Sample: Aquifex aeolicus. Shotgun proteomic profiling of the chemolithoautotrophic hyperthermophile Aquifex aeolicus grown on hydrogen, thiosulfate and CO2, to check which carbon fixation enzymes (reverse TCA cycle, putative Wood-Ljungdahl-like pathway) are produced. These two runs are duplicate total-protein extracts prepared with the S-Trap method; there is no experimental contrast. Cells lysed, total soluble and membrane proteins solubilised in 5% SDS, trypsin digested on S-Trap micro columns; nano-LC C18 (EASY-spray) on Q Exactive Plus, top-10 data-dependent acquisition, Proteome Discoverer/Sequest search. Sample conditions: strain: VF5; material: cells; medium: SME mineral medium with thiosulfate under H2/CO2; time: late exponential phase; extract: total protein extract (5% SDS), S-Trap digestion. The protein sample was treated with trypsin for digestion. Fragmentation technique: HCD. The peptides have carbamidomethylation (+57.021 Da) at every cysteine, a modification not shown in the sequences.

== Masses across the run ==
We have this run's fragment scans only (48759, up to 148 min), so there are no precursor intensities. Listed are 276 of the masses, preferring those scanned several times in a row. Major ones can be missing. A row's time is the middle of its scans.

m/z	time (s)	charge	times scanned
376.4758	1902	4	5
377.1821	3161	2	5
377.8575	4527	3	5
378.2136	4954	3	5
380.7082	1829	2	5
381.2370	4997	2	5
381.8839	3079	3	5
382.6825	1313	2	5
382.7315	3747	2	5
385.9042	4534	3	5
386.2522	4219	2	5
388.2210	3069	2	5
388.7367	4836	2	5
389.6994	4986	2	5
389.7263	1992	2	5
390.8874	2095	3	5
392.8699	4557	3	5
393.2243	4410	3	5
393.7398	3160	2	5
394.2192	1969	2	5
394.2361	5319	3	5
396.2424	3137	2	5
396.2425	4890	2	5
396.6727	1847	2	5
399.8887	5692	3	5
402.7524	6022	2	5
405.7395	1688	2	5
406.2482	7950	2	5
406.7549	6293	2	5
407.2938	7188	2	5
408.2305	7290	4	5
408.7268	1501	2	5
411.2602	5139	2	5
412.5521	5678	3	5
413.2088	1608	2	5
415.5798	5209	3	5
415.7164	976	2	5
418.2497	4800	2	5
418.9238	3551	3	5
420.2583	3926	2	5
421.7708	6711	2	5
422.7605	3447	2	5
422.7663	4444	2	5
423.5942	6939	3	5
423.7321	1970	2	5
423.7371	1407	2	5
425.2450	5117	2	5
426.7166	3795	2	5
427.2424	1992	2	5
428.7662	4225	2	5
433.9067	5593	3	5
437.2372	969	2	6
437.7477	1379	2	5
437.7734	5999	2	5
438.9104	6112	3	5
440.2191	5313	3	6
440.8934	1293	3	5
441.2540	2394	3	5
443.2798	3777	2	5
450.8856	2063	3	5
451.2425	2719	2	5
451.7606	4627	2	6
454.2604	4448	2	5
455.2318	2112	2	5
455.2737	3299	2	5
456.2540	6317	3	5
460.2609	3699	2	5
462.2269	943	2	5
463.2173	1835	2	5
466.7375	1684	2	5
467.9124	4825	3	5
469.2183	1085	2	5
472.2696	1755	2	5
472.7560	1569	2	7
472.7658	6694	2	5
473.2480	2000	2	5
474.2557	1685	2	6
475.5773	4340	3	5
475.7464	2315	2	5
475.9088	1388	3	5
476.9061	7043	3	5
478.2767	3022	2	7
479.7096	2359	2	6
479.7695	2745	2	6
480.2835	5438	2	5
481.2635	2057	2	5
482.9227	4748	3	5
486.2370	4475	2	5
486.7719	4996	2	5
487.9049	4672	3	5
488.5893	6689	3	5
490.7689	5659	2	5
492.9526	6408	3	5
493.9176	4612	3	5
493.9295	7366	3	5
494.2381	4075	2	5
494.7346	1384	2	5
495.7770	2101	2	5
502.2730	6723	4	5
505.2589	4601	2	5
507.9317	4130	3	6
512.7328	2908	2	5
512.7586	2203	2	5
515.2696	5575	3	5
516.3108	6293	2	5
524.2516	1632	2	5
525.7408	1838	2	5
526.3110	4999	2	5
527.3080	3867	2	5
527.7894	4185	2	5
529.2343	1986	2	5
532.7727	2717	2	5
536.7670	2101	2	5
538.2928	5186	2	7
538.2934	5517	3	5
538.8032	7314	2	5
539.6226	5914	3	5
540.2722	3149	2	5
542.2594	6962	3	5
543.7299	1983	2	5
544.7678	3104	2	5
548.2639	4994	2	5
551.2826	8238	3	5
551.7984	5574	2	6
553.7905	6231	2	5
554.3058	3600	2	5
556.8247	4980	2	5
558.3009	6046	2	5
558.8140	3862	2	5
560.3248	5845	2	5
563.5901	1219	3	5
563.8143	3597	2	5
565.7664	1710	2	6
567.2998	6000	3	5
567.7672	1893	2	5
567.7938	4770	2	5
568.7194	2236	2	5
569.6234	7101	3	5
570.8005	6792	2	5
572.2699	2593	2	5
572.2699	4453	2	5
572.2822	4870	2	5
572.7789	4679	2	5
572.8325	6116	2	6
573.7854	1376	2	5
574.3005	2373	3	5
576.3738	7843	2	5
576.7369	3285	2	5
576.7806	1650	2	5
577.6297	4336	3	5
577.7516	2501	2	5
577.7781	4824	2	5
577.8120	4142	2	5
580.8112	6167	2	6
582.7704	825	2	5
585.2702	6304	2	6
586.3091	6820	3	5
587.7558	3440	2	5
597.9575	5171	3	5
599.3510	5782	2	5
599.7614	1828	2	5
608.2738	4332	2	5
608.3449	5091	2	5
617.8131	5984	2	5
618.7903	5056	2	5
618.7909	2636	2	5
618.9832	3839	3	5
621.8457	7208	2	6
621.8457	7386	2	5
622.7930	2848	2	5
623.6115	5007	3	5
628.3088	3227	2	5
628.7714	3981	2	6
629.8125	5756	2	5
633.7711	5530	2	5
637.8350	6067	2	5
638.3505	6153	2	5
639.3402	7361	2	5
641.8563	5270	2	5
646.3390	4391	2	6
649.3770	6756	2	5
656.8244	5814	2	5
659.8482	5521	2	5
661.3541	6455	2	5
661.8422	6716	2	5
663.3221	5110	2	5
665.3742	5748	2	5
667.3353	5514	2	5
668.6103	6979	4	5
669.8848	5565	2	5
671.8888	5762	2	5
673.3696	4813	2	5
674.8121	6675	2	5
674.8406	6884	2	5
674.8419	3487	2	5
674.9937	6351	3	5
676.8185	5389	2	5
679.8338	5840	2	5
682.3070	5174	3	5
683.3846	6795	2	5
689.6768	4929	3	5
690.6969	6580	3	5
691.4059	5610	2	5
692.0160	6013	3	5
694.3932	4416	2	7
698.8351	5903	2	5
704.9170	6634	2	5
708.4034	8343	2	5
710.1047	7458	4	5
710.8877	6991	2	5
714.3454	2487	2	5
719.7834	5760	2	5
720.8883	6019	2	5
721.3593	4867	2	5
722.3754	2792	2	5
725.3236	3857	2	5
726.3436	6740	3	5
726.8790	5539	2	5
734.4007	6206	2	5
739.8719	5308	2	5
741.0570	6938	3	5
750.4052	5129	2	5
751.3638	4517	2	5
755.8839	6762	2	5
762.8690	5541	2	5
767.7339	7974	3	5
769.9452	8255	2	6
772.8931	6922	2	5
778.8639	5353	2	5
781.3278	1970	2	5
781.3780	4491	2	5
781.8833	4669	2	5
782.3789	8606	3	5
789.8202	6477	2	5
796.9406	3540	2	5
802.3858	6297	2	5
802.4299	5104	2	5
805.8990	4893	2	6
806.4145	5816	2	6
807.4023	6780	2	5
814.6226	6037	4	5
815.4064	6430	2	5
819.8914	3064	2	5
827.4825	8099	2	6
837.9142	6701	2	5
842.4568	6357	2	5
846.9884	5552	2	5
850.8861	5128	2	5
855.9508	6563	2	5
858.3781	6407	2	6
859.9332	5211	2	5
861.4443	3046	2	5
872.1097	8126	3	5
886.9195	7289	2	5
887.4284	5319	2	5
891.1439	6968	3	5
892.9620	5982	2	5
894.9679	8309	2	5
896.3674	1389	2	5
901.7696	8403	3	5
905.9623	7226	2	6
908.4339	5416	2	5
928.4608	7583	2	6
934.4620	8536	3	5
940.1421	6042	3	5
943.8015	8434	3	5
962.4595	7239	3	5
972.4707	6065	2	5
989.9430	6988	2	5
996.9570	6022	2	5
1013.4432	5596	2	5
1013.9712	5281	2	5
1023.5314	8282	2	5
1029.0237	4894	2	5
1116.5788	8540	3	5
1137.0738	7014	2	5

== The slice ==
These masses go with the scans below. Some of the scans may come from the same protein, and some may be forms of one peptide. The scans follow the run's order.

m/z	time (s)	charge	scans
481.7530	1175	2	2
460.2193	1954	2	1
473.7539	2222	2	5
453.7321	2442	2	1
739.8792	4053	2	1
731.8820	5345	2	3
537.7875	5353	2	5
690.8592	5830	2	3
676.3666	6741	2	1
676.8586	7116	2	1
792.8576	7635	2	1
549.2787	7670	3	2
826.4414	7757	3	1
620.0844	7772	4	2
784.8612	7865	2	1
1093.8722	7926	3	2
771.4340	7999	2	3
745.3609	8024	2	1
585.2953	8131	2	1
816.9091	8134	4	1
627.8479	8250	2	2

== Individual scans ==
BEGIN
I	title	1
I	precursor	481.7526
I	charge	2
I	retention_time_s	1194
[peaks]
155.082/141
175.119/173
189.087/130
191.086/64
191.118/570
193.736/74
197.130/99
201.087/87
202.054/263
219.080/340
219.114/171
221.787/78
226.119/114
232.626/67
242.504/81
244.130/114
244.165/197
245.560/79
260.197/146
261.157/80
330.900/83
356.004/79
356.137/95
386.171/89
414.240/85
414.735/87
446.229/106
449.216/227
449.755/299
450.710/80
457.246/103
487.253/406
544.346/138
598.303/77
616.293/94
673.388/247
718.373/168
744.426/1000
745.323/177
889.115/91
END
Peptide: AM[Oxidation]AEQGVLK
How sure: 0.99
Source protein: Adenosylhomocysteinase (ahcY, O67240)
Fragment assignments: 155.082: b2-64, 191.086: a2, 219.080: b2, 226.119: b3-64, 260.197: y2, 449.755: parent-64^2+, 544.346: y5, 673.388: y6, 744.426: y7

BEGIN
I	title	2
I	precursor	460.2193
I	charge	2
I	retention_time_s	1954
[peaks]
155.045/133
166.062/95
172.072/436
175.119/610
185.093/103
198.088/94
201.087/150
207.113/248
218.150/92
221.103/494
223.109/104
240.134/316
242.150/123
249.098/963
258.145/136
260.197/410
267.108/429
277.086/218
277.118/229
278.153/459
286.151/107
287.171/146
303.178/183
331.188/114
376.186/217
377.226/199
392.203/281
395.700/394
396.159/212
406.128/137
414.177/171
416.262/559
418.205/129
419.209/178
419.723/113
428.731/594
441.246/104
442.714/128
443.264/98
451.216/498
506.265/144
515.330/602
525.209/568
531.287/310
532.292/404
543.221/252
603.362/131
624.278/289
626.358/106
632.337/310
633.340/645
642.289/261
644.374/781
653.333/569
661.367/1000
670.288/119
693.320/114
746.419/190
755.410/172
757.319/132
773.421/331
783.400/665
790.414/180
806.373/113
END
Peptide: EHFEVMK
How sure: 0.99
Source protein: Adenosylhomocysteinase (ahcY, O67240)
Fragment assignments: 249.098: b2-18, 267.108: b2, 278.153: y2, 376.186: FEV internal, 377.226: y3, 395.700: y6^2+, 414.177: b3, 451.216: parent-18^2+, 506.265: y4, 525.209: b4-18, 543.221: b4, 624.278: b5-18, 642.289: b5, 653.333: y5
Probable second peptide in the scan: M[Oxidation]EEVLQR (2+, m/z 460.73): 175.119: y1, 277.086: b2, 303.178: y2, 406.128: b3, 416.262: y3, 515.330: y4, 644.374: y5, 773.421: y6

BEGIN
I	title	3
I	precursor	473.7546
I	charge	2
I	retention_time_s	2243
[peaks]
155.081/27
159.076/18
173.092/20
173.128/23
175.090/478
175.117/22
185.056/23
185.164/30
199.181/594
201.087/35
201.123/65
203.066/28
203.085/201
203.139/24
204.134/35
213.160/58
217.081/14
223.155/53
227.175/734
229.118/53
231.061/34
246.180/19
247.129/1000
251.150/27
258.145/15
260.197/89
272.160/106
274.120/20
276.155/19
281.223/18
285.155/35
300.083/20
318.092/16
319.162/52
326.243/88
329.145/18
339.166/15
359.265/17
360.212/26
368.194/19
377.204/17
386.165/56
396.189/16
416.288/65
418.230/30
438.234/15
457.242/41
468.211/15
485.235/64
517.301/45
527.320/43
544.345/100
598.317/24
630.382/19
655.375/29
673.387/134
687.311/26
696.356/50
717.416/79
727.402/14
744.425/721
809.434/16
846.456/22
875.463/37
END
Compared with scan 1, the neutral mass is about 16.00 Da lighter. Recurring here: that scan's y2, y5, y6 and y7. Moved by the same mass: scan 1's b2 to 203.085.
Peptide: AMAEQGVLK
How sure: 0.99
Source protein: Adenosylhomocysteinase (ahcY, O67240)
Fragment assignments: 175.090: a2, 203.085: b2, 260.197: y2, 274.120: b3, 285.155: QGV internal, 329.145: AEQ internal, 359.265: y3, 386.165: AEQG internal, 416.288: y4, 438.234: y8^2+, 527.320: y5-17, 544.345: y5, 655.375: y6-18, 673.387: y6, 687.311: b7, 727.402: y7-17, 744.425: y7, 875.463: y8

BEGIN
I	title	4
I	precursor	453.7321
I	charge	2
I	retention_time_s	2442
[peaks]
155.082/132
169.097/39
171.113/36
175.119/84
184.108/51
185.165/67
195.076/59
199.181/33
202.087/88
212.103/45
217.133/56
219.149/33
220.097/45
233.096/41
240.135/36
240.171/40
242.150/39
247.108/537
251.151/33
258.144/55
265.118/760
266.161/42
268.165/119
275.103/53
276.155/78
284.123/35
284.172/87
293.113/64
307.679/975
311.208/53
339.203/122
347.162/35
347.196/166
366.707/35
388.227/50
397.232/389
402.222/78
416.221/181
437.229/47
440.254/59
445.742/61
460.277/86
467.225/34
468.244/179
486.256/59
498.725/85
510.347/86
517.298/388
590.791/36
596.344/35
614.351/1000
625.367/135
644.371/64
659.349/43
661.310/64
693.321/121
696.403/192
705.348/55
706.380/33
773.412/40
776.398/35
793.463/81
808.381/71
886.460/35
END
Peptide: EYPGLAEK
How sure: 0.99
Source protein: Adenosylhomocysteinase (ahcY, O67240)
Fragment assignments: 155.082: PG internal, 171.113: GL internal, 242.150: GLA internal, 258.144: y2-18, 265.118: a2, 268.165: PGL internal, 275.103: b2-18, 276.155: y2, 293.113: b2, 307.679: y6^2+, 339.203: PGLA internal, 347.196: y3, 460.277: y4, 468.244: PGLAE internal, 517.298: y5, 596.344: y6-18, 614.351: y6

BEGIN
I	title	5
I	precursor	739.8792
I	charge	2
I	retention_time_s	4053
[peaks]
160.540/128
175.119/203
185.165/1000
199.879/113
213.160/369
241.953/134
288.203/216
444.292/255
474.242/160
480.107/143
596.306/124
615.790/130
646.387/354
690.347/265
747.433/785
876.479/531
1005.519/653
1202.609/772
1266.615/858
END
Peptide: VLGGM[Oxidation]EETTTGVIR
How sure: 0.99
Source protein: Adenosylhomocysteinase (ahcY, O67240)
Fragment assignments: 175.119: y1, 185.165: a2, 213.160: b2, 288.203: y2, 444.292: y4, 474.242: b5, 646.387: y6, 690.347: y13^2+, 747.433: y7, 876.479: y8, 1005.519: y9, 1202.609: y12-64, 1266.615: y12

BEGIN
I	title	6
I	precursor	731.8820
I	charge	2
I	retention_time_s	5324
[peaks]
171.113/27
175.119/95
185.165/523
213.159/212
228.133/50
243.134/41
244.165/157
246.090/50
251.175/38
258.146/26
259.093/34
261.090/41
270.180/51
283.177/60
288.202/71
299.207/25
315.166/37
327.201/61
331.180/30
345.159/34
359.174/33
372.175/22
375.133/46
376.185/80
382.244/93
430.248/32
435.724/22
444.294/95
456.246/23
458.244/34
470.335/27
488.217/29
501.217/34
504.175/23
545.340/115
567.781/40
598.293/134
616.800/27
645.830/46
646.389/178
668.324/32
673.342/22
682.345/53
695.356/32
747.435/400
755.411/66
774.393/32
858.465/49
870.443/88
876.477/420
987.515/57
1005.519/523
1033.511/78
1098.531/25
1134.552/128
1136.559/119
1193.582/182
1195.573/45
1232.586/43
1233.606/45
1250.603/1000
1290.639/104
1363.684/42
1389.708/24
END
Compared with scan 5, the neutral mass is about 15.99 Da lighter. Recurring here: that scan's b2, y1, y2, y4, y6, y7, y8 and y9. Shifted by that mass, divided by the ion's charge: that scan's b5 to 458.244, y12 to 1250.603, y13^2+ to 682.345.
Peptide: VLGGMEETTTGVIR
How sure: 0.99
Source protein: Adenosylhomocysteinase (ahcY, O67240)
Fragment assignments: 171.113: LG internal, 175.119: y1, 185.165: a2, 213.159: b2, 228.133: LGG internal, 246.090: GGM internal, 258.146: TGV internal, 259.093: EE internal, 261.090: ME internal, 270.180: b3, 288.202: y2, 299.207: a4, 327.201: b4, 359.174: LGGM internal, 375.133: GGME internal, 430.248: a5, 444.294: y4, 458.244: b5, 545.340: y5, 616.800: y12-18^2+, 646.389: y6, 673.342: y13-18^2+, 682.345: y13^2+, 747.435: y7, 858.465: y8-18, 876.477: y8, 987.515: y9-18, 1005.519: y9, 1136.559: y10, 1193.582: y11, 1232.586: y12-18, 1250.603: y12, 1363.684: y13

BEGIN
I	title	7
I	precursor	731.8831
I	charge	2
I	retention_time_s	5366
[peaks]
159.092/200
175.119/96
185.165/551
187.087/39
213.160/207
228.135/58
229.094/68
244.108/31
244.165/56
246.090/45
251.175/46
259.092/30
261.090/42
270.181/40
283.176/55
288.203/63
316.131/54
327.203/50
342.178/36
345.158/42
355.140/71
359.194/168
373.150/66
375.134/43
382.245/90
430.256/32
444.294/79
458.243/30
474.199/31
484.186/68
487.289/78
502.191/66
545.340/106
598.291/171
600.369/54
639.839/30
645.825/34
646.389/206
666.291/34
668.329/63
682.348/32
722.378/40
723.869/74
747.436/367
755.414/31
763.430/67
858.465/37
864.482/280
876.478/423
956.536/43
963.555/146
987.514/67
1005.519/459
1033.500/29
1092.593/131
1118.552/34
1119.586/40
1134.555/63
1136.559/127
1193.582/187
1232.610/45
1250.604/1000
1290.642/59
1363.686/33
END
The same precursor as scan 6. Recurring here: scan 6's y7, y8, y9, y10, y11, y12, y13 and y13^2+.
Peptide: VLGGMEETTTGVIR
How sure: 0.99
Source protein: Adenosylhomocysteinase (ahcY, O67240)
Fragment assignments: 175.119: y1, 185.165: a2, 213.160: b2, 228.135: LGG internal, 246.090: GGM internal, 259.092: EE internal, 261.090: ME internal, 270.181: b3, 288.203: y2, 327.203: b4, 375.134: GGME internal, 444.294: y4, 458.243: b5, 545.340: y5, 646.389: y6, 682.348: y13^2+, 747.436: y7, 858.465: y8-18, 876.478: y8, 987.514: y9-18, 1005.519: y9, 1118.552: y10-18, 1136.559: y10, 1193.582: y11, 1250.604: y12, 1363.686: y13
Probable second peptide in the scan: EGWEVTYLKPDK (2+, m/z 732.87): 359.194: y3, 373.150: b3, 487.289: y4, 502.191: b4, 600.369: y5, 763.430: y6, 864.482: y7, 963.555: y8, 1092.593: y9

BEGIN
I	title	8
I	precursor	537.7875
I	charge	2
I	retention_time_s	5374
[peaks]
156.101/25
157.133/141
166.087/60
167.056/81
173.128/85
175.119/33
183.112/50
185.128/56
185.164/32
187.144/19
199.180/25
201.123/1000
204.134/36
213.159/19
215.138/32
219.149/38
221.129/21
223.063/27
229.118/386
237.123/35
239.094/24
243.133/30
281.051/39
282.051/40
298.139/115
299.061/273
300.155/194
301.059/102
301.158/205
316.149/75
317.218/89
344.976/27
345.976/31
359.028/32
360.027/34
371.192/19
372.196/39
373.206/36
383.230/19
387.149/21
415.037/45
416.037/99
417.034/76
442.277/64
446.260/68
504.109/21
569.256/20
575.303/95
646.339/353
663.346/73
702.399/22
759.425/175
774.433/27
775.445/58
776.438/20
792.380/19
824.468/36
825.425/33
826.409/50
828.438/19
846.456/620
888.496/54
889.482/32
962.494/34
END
Peptide: DLSLAEEGLK
How sure: 0.99
Source protein: Adenosylhomocysteinase (ahcY, O67240)
Fragment assignments: 201.123: a2, 229.118: b2, 298.139: b3-18, 316.149: b3, 317.218: y3, 387.149: AEEG internal, 446.260: y4, 575.303: y5, 646.339: y6, 759.425: y7, 828.438: y8-18, 846.456: y8
Probable second peptide in the scan: AIDAM[Oxidation]IPIGR (2+, m/z 536.80): 175.119: y1, 185.128: b2, 300.155: b3, 371.192: b4, 442.277: y4, 702.399: y6

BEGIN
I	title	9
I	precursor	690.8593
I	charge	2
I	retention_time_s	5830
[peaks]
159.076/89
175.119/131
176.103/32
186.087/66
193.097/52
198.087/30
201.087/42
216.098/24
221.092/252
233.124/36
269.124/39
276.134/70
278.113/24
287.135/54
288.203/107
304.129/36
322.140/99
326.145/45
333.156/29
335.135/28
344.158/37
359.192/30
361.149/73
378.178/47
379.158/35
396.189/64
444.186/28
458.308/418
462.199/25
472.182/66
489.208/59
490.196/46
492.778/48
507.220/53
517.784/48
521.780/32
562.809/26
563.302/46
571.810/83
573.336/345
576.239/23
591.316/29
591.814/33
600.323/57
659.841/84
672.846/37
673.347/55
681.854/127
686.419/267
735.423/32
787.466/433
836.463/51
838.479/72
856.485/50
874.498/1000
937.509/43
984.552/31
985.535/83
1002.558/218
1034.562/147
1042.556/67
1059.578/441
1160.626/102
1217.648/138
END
Peptide: YGTGQSTIDGILR
How sure: 0.99
Source protein: Adenosylhomocysteinase (ahcY, O67240)
Fragment assignments: 159.076: GT internal, 175.119: y1, 186.087: GQ internal, 193.097: a2, 198.087: QS-18 internal, 216.098: QS internal, 221.092: b2, 269.124: TGQ-18 internal, 287.135: TGQ internal, 288.203: y2, 304.129: b3-18, 322.140: b3, 344.158: GTGQ internal, 361.149: b4-18, 379.158: b4, 458.308: y4, 489.208: b5-18, 490.196: b5-17, 492.778: y9-18^2+, 507.220: b5, 521.780: y10-17^2+, 571.810: y11-18^2+, 573.336: y5, 576.239: b6-18, 600.323: y12-18^2+, 681.854: parent-18^2+, 686.419: y6, 787.466: y7, 856.485: y8-18, 874.498: y8, 984.552: y9-18, 985.535: y9-17, 1002.558: y9, 1042.556: y10-17, 1059.578: y10, 1160.626: y11, 1217.648: y12

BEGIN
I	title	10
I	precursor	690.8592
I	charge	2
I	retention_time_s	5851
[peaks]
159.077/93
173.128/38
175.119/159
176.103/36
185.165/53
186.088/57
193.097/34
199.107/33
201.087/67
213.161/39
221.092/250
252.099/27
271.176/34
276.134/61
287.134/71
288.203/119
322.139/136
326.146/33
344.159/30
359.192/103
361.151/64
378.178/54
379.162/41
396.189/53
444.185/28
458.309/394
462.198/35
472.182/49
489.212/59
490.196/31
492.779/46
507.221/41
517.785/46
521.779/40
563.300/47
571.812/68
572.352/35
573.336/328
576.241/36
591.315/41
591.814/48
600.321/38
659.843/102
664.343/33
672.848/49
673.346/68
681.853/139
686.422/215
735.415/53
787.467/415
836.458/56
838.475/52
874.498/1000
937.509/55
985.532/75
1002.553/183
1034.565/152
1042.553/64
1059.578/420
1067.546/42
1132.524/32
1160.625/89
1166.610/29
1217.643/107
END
Same precursor as scan 9 and at about the same time. Recurring here: scan 9's y5, y6, y7, y8, y9, y10, y11 and y12.
Peptide: YGTGQSTIDGILR
How sure: 0.99
Source protein: Adenosylhomocysteinase (ahcY, O67240)
Fragment assignments: 159.077: GT internal, 175.119: y1, 186.088: GQ internal, 193.097: a2, 221.092: b2, 271.176: y2-17, 287.134: TGQ internal, 288.203: y2, 322.139: b3, 344.159: GTGQ internal, 361.151: b4-18, 379.162: b4, 458.309: y4, 489.212: b5-18, 490.196: b5-17, 492.779: y9-18^2+, 507.221: b5, 521.779: y10-17^2+, 571.812: y11-18^2+, 573.336: y5, 576.241: b6-18, 600.321: y12-18^2+, 681.853: parent-18^2+, 686.422: y6, 787.467: y7, 874.498: y8, 985.532: y9-17, 1002.553: y9, 1042.553: y10-17, 1059.578: y10, 1160.625: y11, 1217.643: y12

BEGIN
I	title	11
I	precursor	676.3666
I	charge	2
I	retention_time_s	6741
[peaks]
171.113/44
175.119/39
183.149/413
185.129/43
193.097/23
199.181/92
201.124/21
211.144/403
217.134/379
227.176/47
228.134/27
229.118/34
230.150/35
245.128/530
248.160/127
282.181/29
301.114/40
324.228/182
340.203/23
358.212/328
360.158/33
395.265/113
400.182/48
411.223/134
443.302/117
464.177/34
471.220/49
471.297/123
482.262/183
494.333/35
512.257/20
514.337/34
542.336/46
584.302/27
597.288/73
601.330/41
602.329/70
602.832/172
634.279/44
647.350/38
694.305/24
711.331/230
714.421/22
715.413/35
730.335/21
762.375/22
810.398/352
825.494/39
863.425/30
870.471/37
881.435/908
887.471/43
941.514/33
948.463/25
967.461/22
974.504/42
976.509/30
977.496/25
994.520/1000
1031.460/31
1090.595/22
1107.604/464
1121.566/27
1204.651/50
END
Peptide: FPIIAVNDAYTK
How sure: 0.99
Source protein: Adenosylhomocysteinase (ahcY, O67240)
Fragment assignments: 171.113: AV internal, 183.149: PI-28 internal, 185.129: IA internal, 199.181: II-28 internal, 211.144: PI internal, 217.134: a2, 227.176: II internal, 230.150: y2-18, 245.128: b2, 248.160: y2, 301.114: NDA internal, 324.228: PII internal, 340.203: b3-18, 358.212: b3, 395.265: PIIA internal, 400.182: AVND internal, 411.223: y3, 443.302: a4, 464.177: NDAY internal, 471.297: b4, 482.262: y4, 494.333: PIIAV internal, 514.337: a5, 542.336: b5, 597.288: y5, 602.832: y11^2+, 694.305: y6-17, 711.331: y6, 810.398: y7, 863.425: y8-18, 870.471: b8, 881.435: y8, 941.514: b9, 976.509: y9-18, 977.496: y9-17, 994.520: y9, 1107.604: y10, 1204.651: y11

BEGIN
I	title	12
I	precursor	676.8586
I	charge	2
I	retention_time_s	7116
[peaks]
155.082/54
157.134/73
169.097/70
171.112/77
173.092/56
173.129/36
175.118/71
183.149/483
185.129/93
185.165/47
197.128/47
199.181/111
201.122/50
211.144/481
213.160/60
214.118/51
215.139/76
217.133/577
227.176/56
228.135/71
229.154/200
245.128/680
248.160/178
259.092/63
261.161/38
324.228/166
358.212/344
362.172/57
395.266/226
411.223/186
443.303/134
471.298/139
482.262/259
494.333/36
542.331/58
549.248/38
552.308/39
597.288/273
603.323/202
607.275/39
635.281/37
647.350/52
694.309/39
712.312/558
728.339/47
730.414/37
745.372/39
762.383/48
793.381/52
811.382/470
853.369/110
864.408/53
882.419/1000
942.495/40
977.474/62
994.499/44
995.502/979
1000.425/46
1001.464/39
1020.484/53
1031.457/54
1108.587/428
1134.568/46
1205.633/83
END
Relative to scan 11, this peptide measures about 0.98 Da heavier. Recurring here: scan 11's b2, b3, b4, b5, y2, y3, y4 and y5. Moved by the same mass: that scan's b9 to 942.495, y6 to 712.312, y7 to 811.382, y8 to 882.419, y9 to 995.502.
Peptide: FPIIAVN[Deamidated]DAYTK
How sure: 0.99
Source protein: Adenosylhomocysteinase (ahcY, O67240)
Fragment assignments: 157.134: IA-28 internal, 171.112: AV internal, 183.149: PI-28 internal, 185.129: IA internal, 199.181: II-28 internal, 211.144: PI internal, 217.133: a2, 227.176: II internal, 245.128: b2, 248.160: y2, 324.228: PII internal, 358.212: b3, 395.266: PIIA internal, 411.223: y3, 443.303: a4, 471.298: b4, 482.262: y4, 494.333: PIIAV internal, 542.331: b5, 597.288: y5, 603.323: y11^2+, 694.309: y6-18, 712.312: y6, 811.382: y7, 864.408: y8-18, 882.419: y8, 942.495: b9, 995.502: y9, 1108.587: y10, 1205.633: y11

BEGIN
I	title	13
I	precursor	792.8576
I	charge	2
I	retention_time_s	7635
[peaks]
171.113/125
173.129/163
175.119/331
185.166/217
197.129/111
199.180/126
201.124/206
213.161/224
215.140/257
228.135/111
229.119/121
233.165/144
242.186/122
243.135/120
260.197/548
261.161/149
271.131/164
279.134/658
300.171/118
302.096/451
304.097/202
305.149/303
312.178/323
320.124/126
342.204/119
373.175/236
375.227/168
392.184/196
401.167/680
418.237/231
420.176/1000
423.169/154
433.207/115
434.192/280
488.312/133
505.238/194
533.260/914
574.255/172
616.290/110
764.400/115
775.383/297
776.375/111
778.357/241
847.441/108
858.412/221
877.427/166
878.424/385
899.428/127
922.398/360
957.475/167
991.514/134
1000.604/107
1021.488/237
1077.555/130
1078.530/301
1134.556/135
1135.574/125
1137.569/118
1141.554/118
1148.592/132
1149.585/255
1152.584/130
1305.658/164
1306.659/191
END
Peptide: MDGFLVM[Oxidation]PMEEAAK
How sure: 0.45
Other contenders: MDGFLVMPM[Oxidation]EEAAK (prob. 0.45)
These differ only in where the modification sits.
Source protein: Adenosylhomocysteinase (ahcY, O67240)
Fragment assignments under the best match: 201.124: y2-17, 304.097: b3, 418.237: y4, 922.398: y8, 957.475: y9-64, 1021.488: y9, 1134.556: y10

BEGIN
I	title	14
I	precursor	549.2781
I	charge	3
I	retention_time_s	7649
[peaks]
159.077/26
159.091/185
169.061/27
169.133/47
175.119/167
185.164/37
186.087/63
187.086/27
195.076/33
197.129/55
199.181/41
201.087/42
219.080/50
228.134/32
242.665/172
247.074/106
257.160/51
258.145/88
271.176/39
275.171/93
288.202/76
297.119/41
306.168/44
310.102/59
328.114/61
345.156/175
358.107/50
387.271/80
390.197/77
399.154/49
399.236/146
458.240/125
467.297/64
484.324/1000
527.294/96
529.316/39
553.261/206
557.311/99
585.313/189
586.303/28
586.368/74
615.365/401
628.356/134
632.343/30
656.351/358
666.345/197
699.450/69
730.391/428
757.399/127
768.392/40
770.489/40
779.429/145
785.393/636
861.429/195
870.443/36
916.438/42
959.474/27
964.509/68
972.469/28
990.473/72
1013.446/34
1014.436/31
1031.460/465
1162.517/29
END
Peptide: RIEWAEMDMPVLR
How sure: 0.99
Source protein: Adenosylhomocysteinase (ahcY, O67240)
Fragment assignments: 159.091: imm(W), 169.133: PV-28 internal, 175.119: y1, 197.129: PV internal, 201.087: AE internal, 219.080: MD-28 internal, 242.665: y4^2+, 247.074: MD internal, 271.176: y2-17, 288.202: y2, 387.271: y3, 399.236: b3, 467.297: y4-17, 484.324: y4, 585.313: b4, 615.365: y5, 628.356: a5, 656.351: b5, 730.391: y6, 757.399: a6, 785.393: b6, 861.429: y7, 916.438: b7, 972.469: y8-18, 990.473: y8, 1013.446: b8-18, 1014.436: b8-17, 1031.460: b8

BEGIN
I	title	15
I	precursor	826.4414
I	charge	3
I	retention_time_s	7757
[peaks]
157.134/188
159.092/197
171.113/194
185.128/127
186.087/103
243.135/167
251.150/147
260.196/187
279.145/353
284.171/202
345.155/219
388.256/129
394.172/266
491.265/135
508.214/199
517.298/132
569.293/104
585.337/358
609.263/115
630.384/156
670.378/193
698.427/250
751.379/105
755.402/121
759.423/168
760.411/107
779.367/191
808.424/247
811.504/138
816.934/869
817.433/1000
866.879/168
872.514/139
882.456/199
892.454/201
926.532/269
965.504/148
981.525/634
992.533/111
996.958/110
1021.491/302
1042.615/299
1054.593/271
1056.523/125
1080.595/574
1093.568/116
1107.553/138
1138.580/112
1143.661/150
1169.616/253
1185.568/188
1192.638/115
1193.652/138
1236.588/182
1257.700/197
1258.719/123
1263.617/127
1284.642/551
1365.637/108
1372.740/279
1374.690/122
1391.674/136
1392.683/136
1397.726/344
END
Peptide: AVIEKEPDVVIDDGADLISTLHK
How sure: 0.99
Source protein: Adenosylhomocysteinase (ahcY, O67240)
Fragment assignments: 171.113: b2, 284.171: y2, 491.265: b9^2+, 585.337: y5, 670.378: b6, 698.427: y6, 811.504: y7, 882.456: b8, 926.532: y8, 981.525: b9, 1054.593: y10, 1080.595: b10, 1169.616: y11, 1284.642: y12, 1397.726: y13

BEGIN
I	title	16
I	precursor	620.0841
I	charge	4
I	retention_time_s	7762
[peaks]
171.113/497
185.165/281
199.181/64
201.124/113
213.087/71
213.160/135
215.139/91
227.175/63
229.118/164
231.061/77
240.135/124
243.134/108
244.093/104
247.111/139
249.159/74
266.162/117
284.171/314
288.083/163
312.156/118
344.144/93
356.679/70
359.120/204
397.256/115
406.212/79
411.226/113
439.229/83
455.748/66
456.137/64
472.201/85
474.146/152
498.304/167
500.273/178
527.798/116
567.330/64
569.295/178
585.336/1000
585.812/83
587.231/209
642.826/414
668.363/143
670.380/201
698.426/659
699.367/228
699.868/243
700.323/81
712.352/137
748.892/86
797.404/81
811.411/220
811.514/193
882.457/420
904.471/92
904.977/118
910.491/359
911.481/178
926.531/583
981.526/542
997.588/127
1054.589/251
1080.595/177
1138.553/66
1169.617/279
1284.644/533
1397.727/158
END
Same neutral mass as scan 15, at another charge and at about the same time. Recurring here: scan 15's y2, y5, y6, y8, y10, y11, y12 and y13.
Peptide: AVIEKEPDVVIDDGADLISTLHK
How sure: 0.99
Source protein: Adenosylhomocysteinase (ahcY, O67240)
Fragment assignments: 171.113: b2, 185.165: VI-28 internal, 199.181: LI-28 internal, 201.124: IS internal, 213.087: PD internal, 213.160: VI internal, 215.139: TL internal, 227.175: LI internal, 229.118: ID internal, 231.061: DD internal, 243.134: IE internal, 244.093: DGA internal, 266.162: y2-18, 284.171: y2, 288.083: DDG internal, 312.156: PDV internal, 344.144: IDD internal, 359.120: DDGA internal, 397.256: y3, 411.226: PDVV internal, 439.229: STLH internal, 498.304: y4, 500.273: IEKE internal, 527.798: y10^2+, 567.330: y5-18, 585.336: y5, 642.826: y12^2+, 670.380: b6, 698.426: y6, 699.367: y13^2+, 699.868: y13^2+ isotope, 882.457: b8, 904.471: y17^2+, 904.977: y17^2+ isotope, 926.531: y8, 981.526: b9, 1054.589: y10, 1080.595: b10, 1169.617: y11, 1284.644: y12, 1397.727: y13

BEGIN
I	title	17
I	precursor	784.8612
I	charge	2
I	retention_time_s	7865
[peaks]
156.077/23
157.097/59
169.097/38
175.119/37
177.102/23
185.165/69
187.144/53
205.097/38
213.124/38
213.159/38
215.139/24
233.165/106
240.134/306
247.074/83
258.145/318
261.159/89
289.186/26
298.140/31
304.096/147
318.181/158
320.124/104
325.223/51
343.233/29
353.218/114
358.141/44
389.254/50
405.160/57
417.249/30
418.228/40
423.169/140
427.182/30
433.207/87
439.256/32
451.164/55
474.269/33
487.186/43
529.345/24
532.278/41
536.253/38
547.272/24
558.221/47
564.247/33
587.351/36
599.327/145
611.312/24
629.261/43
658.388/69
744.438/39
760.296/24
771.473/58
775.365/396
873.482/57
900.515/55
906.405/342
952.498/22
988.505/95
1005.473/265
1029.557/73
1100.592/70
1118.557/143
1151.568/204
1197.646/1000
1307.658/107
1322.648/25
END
Peptide: MDGFLVMPMEEAAK
How sure: 0.99
Source protein: Adenosylhomocysteinase (ahcY, O67240)
Fragment assignments: 247.074: b2, 289.186: y3, 304.096: b3, 318.181: GFL internal, 320.124: DGF internal, 358.141: PME internal, 417.249: GFLV internal, 418.228: y4, 423.169: a4, 433.207: DGFL internal, 451.164: b4, 487.186: PMEE internal, 536.253: a5, 547.272: y5, 558.221: PMEEA internal, 564.247: b5, 629.261: PMEEAA internal, 775.365: y7, 906.405: y8, 1005.473: y9, 1118.557: y10, 1322.648: y12
Probable second peptide in the scan: GVTIPAEELAIEVAR (2+, m/z 784.44): 157.097: b2, 175.119: y1, 258.145: b3, 474.269: y4, 587.351: y5, 658.388: y6, 771.473: y7, 900.515: y8, 1029.557: y9, 1100.592: y10, 1197.646: y11

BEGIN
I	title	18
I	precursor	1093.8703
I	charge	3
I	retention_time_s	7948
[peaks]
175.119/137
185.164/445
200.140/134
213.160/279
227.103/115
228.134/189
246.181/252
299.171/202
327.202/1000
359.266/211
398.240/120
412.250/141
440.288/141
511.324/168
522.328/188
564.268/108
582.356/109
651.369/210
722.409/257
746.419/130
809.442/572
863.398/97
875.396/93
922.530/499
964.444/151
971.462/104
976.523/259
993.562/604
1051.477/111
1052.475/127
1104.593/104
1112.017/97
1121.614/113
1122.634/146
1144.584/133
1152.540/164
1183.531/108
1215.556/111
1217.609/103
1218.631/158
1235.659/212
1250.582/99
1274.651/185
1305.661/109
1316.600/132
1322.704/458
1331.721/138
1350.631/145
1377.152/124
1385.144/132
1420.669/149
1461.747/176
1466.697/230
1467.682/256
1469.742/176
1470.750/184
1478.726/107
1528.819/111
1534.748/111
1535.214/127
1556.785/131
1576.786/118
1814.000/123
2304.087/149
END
Peptide: LVNLAAAEGHPASVMDM[Oxidation]SFSNQALSAEYIVK
How sure: 0.90
Other contenders: LVNLAAAEGHPASVM[Oxidation]DMSFSNQALSAEYIVK (prob. 0.05)
These differ only in where the modification sits.
Source protein: Adenosylhomocysteinase (ahcY, O67240)
Fragment assignments under the best match: 185.164: a2, 200.140: NL-28 internal, 213.160: b2, 228.134: NL internal, 246.181: y2, 299.171: NLA internal, 327.202: b3, 359.266: y3, 398.240: VNLA internal, 440.288: b4, 511.324: b5, 522.328: y4, 582.356: b6, 651.369: y5, 722.409: y6, 809.442: y7, 922.530: y8, 976.523: b10, 993.562: y9, 1104.593: y10-17, 1121.614: y10, 1152.540: y21^2+, 1218.631: y11-17, 1235.659: y11, 1305.661: y12-17, 1322.704: y12, 1385.144: y26^2+, 1420.669: y27^2+, 1461.747: b15, 1469.742: y13, 1470.750: y13 isotope, 1556.785: y14, 1576.786: b16, 2304.087: y21

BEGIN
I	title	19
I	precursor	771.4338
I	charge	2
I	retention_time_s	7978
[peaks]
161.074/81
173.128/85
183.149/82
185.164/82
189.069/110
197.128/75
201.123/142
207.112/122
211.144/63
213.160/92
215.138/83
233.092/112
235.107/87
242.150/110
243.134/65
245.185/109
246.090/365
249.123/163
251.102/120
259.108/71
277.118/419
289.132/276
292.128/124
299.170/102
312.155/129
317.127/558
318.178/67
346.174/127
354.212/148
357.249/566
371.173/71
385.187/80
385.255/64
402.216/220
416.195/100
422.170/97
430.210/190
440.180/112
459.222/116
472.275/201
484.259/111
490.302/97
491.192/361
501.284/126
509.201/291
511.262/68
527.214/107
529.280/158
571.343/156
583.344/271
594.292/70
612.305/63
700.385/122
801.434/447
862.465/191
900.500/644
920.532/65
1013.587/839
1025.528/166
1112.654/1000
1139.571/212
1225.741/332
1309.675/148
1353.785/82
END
Peptide: GMGAIVIVTEVDPIK
How sure: 0.99
Source protein: Adenosylhomocysteinase (ahcY, O67240)
Fragment assignments: 161.074: a2, 173.128: VT-28 internal, 183.149: PI-28 internal, 185.164: IV-28 internal, 189.069: b2, 201.123: VT internal, 211.144: PI internal, 213.160: IV internal, 242.150: GAI internal, 246.090: b3, 289.132: a4, 312.155: VDP internal, 317.127: b4, 357.249: y3, 402.216: a5, 430.210: b5, 472.275: y4, 501.284: a6, 529.280: b6, 571.343: y5, 700.385: y6, 801.434: y7, 900.500: y8, 1013.587: y9, 1112.654: y10, 1225.741: y11, 1353.785: y13

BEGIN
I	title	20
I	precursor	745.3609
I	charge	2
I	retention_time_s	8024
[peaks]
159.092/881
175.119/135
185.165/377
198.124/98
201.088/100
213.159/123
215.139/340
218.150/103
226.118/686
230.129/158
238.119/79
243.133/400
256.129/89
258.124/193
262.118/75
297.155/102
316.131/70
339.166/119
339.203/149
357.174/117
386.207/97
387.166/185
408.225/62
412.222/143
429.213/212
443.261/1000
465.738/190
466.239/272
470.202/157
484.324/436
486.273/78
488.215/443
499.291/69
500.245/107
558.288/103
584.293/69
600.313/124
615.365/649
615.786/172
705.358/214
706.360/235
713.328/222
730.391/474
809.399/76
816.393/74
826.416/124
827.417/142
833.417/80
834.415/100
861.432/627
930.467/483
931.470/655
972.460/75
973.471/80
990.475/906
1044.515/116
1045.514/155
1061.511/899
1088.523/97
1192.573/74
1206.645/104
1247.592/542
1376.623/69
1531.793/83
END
Compared with scan 14, the neutral mass is about 156.11 Da lighter. Shared peaks include that scan's y1, y4, y5, y6, y7 and y8. Moved by the same mass: that scan's b3 to 243.133 (b2 here), b4 to 429.213 (b3 here), b5 to 500.245 (b4 here).
Peptide: IEWAEMDMPVLR
How sure: 0.99
Source protein: Adenosylhomocysteinase (ahcY, O67240)
Fragment assignments: 159.092: imm(W), 175.119: y1, 185.165: VL-28 internal, 201.088: AE internal, 213.159: VL internal, 215.139: a2, 230.129: WA-28 internal, 243.133: b2, 258.124: WA internal, 316.131: EW internal, 387.166: EWA internal, 429.213: b3, 484.324: y4, 500.245: b4, 615.365: y5, 615.786: y10-17^2+, 730.391: y6, 861.432: y7, 972.460: y8-18, 973.471: y8-18 isotope, 990.475: y8, 1061.511: y9, 1247.592: y10, 1376.623: y11

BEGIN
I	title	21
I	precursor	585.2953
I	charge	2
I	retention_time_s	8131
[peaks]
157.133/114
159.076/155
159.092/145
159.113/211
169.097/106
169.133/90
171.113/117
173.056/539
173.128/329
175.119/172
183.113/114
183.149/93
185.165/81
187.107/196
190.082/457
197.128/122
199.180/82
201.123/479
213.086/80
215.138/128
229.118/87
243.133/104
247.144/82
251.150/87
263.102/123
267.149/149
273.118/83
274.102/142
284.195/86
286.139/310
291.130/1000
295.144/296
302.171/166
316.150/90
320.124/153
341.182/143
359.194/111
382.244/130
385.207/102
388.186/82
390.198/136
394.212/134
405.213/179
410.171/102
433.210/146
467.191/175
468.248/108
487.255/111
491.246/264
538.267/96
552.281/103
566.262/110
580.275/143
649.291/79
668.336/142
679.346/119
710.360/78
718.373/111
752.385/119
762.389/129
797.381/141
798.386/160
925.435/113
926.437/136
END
Peptide: LGDFFVTVTGN
How sure: 0.99
Source protein: Adenosylhomocysteinase (ahcY, O67240)
Fragment assignments: 171.113: b2, 173.056: y2-17, 190.082: y2, 273.118: y3-18, 274.102: y3-17, 286.139: b3, 291.130: y3, 302.171: TVT internal, 320.124: GDF internal, 359.194: TVTG internal, 390.198: y4, 394.212: FFV internal, 405.213: a4, 410.171: DFF internal, 433.210: b4, 467.191: GDFF internal, 491.246: y5, 552.281: a5, 580.275: b5, 679.346: b6

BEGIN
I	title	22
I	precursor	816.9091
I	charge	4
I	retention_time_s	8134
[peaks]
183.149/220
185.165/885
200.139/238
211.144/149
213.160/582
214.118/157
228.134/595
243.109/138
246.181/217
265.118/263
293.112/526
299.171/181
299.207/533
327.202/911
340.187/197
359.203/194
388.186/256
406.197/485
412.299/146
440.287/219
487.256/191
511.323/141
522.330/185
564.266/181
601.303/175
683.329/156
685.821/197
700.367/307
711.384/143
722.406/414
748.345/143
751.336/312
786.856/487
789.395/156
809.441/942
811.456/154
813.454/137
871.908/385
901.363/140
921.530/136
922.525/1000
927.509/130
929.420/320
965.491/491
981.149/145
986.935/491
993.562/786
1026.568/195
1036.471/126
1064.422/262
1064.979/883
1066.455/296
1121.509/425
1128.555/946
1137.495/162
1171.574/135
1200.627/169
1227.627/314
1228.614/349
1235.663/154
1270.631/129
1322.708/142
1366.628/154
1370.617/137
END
Peptide: LVNLAAAEGHPASVMDMSFSNQALSAEYIVK with an M+1 precursor
How sure: 0.90
Source protein: Adenosylhomocysteinase (ahcY, O67240)
Fragment assignments: 185.165: a2, 213.160: b2, 214.118: AAA internal, 246.181: y2, 299.171: NLA internal, 299.207: a3, 327.202: b3, 388.186: EYI-18 internal, 406.197: EYI internal, 440.287: b4, 511.323: b5, 522.330: y4, 722.406: y6, 809.441: y7, 922.525: y8, 993.562: y9, 1235.663: y11

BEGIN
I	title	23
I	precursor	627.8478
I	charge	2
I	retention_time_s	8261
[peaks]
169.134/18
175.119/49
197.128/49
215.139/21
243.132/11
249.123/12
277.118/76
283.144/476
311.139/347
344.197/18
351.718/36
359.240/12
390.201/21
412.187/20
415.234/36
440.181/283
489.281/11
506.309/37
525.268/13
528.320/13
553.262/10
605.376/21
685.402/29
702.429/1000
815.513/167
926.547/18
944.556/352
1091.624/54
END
Peptide: YFEIPVFAIR
How sure: 0.99
Source protein: Adenosylhomocysteinase (ahcY, O67240)
Fragment assignments: 169.134: PV-28 internal, 175.119: y1, 197.128: PV internal, 215.139: EI-28 internal, 243.132: EI internal, 249.123: FE-28 internal, 277.118: FE internal, 283.144: a2, 311.139: b2, 344.197: PVF internal, 351.718: y6^2+, 359.240: y3, 390.201: FEI internal, 412.187: a3, 415.234: PVFA internal, 440.181: b3, 489.281: y4-17, 506.309: y4, 525.268: a4, 528.320: PVFAI internal, 553.262: b4, 605.376: y5, 685.402: y6-17, 702.429: y6, 815.513: y7, 926.547: y8-18, 944.556: y8, 1091.624: y9

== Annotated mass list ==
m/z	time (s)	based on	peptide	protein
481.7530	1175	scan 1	AM[Oxidation]AEQGVLK	ahcY
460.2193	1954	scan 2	EHFEVMK	ahcY
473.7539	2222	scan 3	AMAEQGVLK	ahcY
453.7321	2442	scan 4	EYPGLAEK	ahcY
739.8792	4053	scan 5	VLGGM[Oxidation]EETTTGVIR	ahcY
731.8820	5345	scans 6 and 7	VLGGMEETTTGVIR	ahcY
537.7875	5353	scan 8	DLSLAEEGLK	ahcY
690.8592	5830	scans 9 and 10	YGTGQSTIDGILR	ahcY
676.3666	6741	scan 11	FPIIAVNDAYTK	ahcY
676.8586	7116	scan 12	FPIIAVN[Deamidated]DAYTK	ahcY
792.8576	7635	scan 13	MDGFLVM[Oxidation]PMEEAAK (site uncertain)	ahcY
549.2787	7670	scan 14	RIEWAEMDMPVLR	ahcY
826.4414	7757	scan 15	AVIEKEPDVVIDDGADLISTLHK	ahcY
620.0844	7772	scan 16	AVIEKEPDVVIDDGADLISTLHK	ahcY
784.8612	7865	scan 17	MDGFLVMPMEEAAK	ahcY
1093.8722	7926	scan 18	LVNLAAAEGHPASVMDM[Oxidation]SFSNQALSAEYIVK (site uncertain)	ahcY
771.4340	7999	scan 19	GMGAIVIVTEVDPIK	ahcY
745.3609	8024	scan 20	IEWAEMDMPVLR	ahcY
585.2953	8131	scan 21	LGDFFVTVTGN	ahcY
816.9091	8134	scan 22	LVNLAAAEGHPASVMDMSFSNQALSAEYIVK with an M+1 precursor	ahcY
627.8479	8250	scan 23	YFEIPVFAIR	ahcY

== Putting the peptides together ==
- Scans 1, 2, 3, 4, 5, 6, 7, 8, 9, 10, 11, 12, 13, 14, 15, 16, 17, 18, 19, 20, 21, 22 and 23: 15 peptides of Adenosylhomocysteinase (ahcY, O67240). These scans cover residues 7-29, 91-100, 113-157, 160-180, 187-199, 228-242, 248-272, 279-285 and 338-368 of its 418 residues.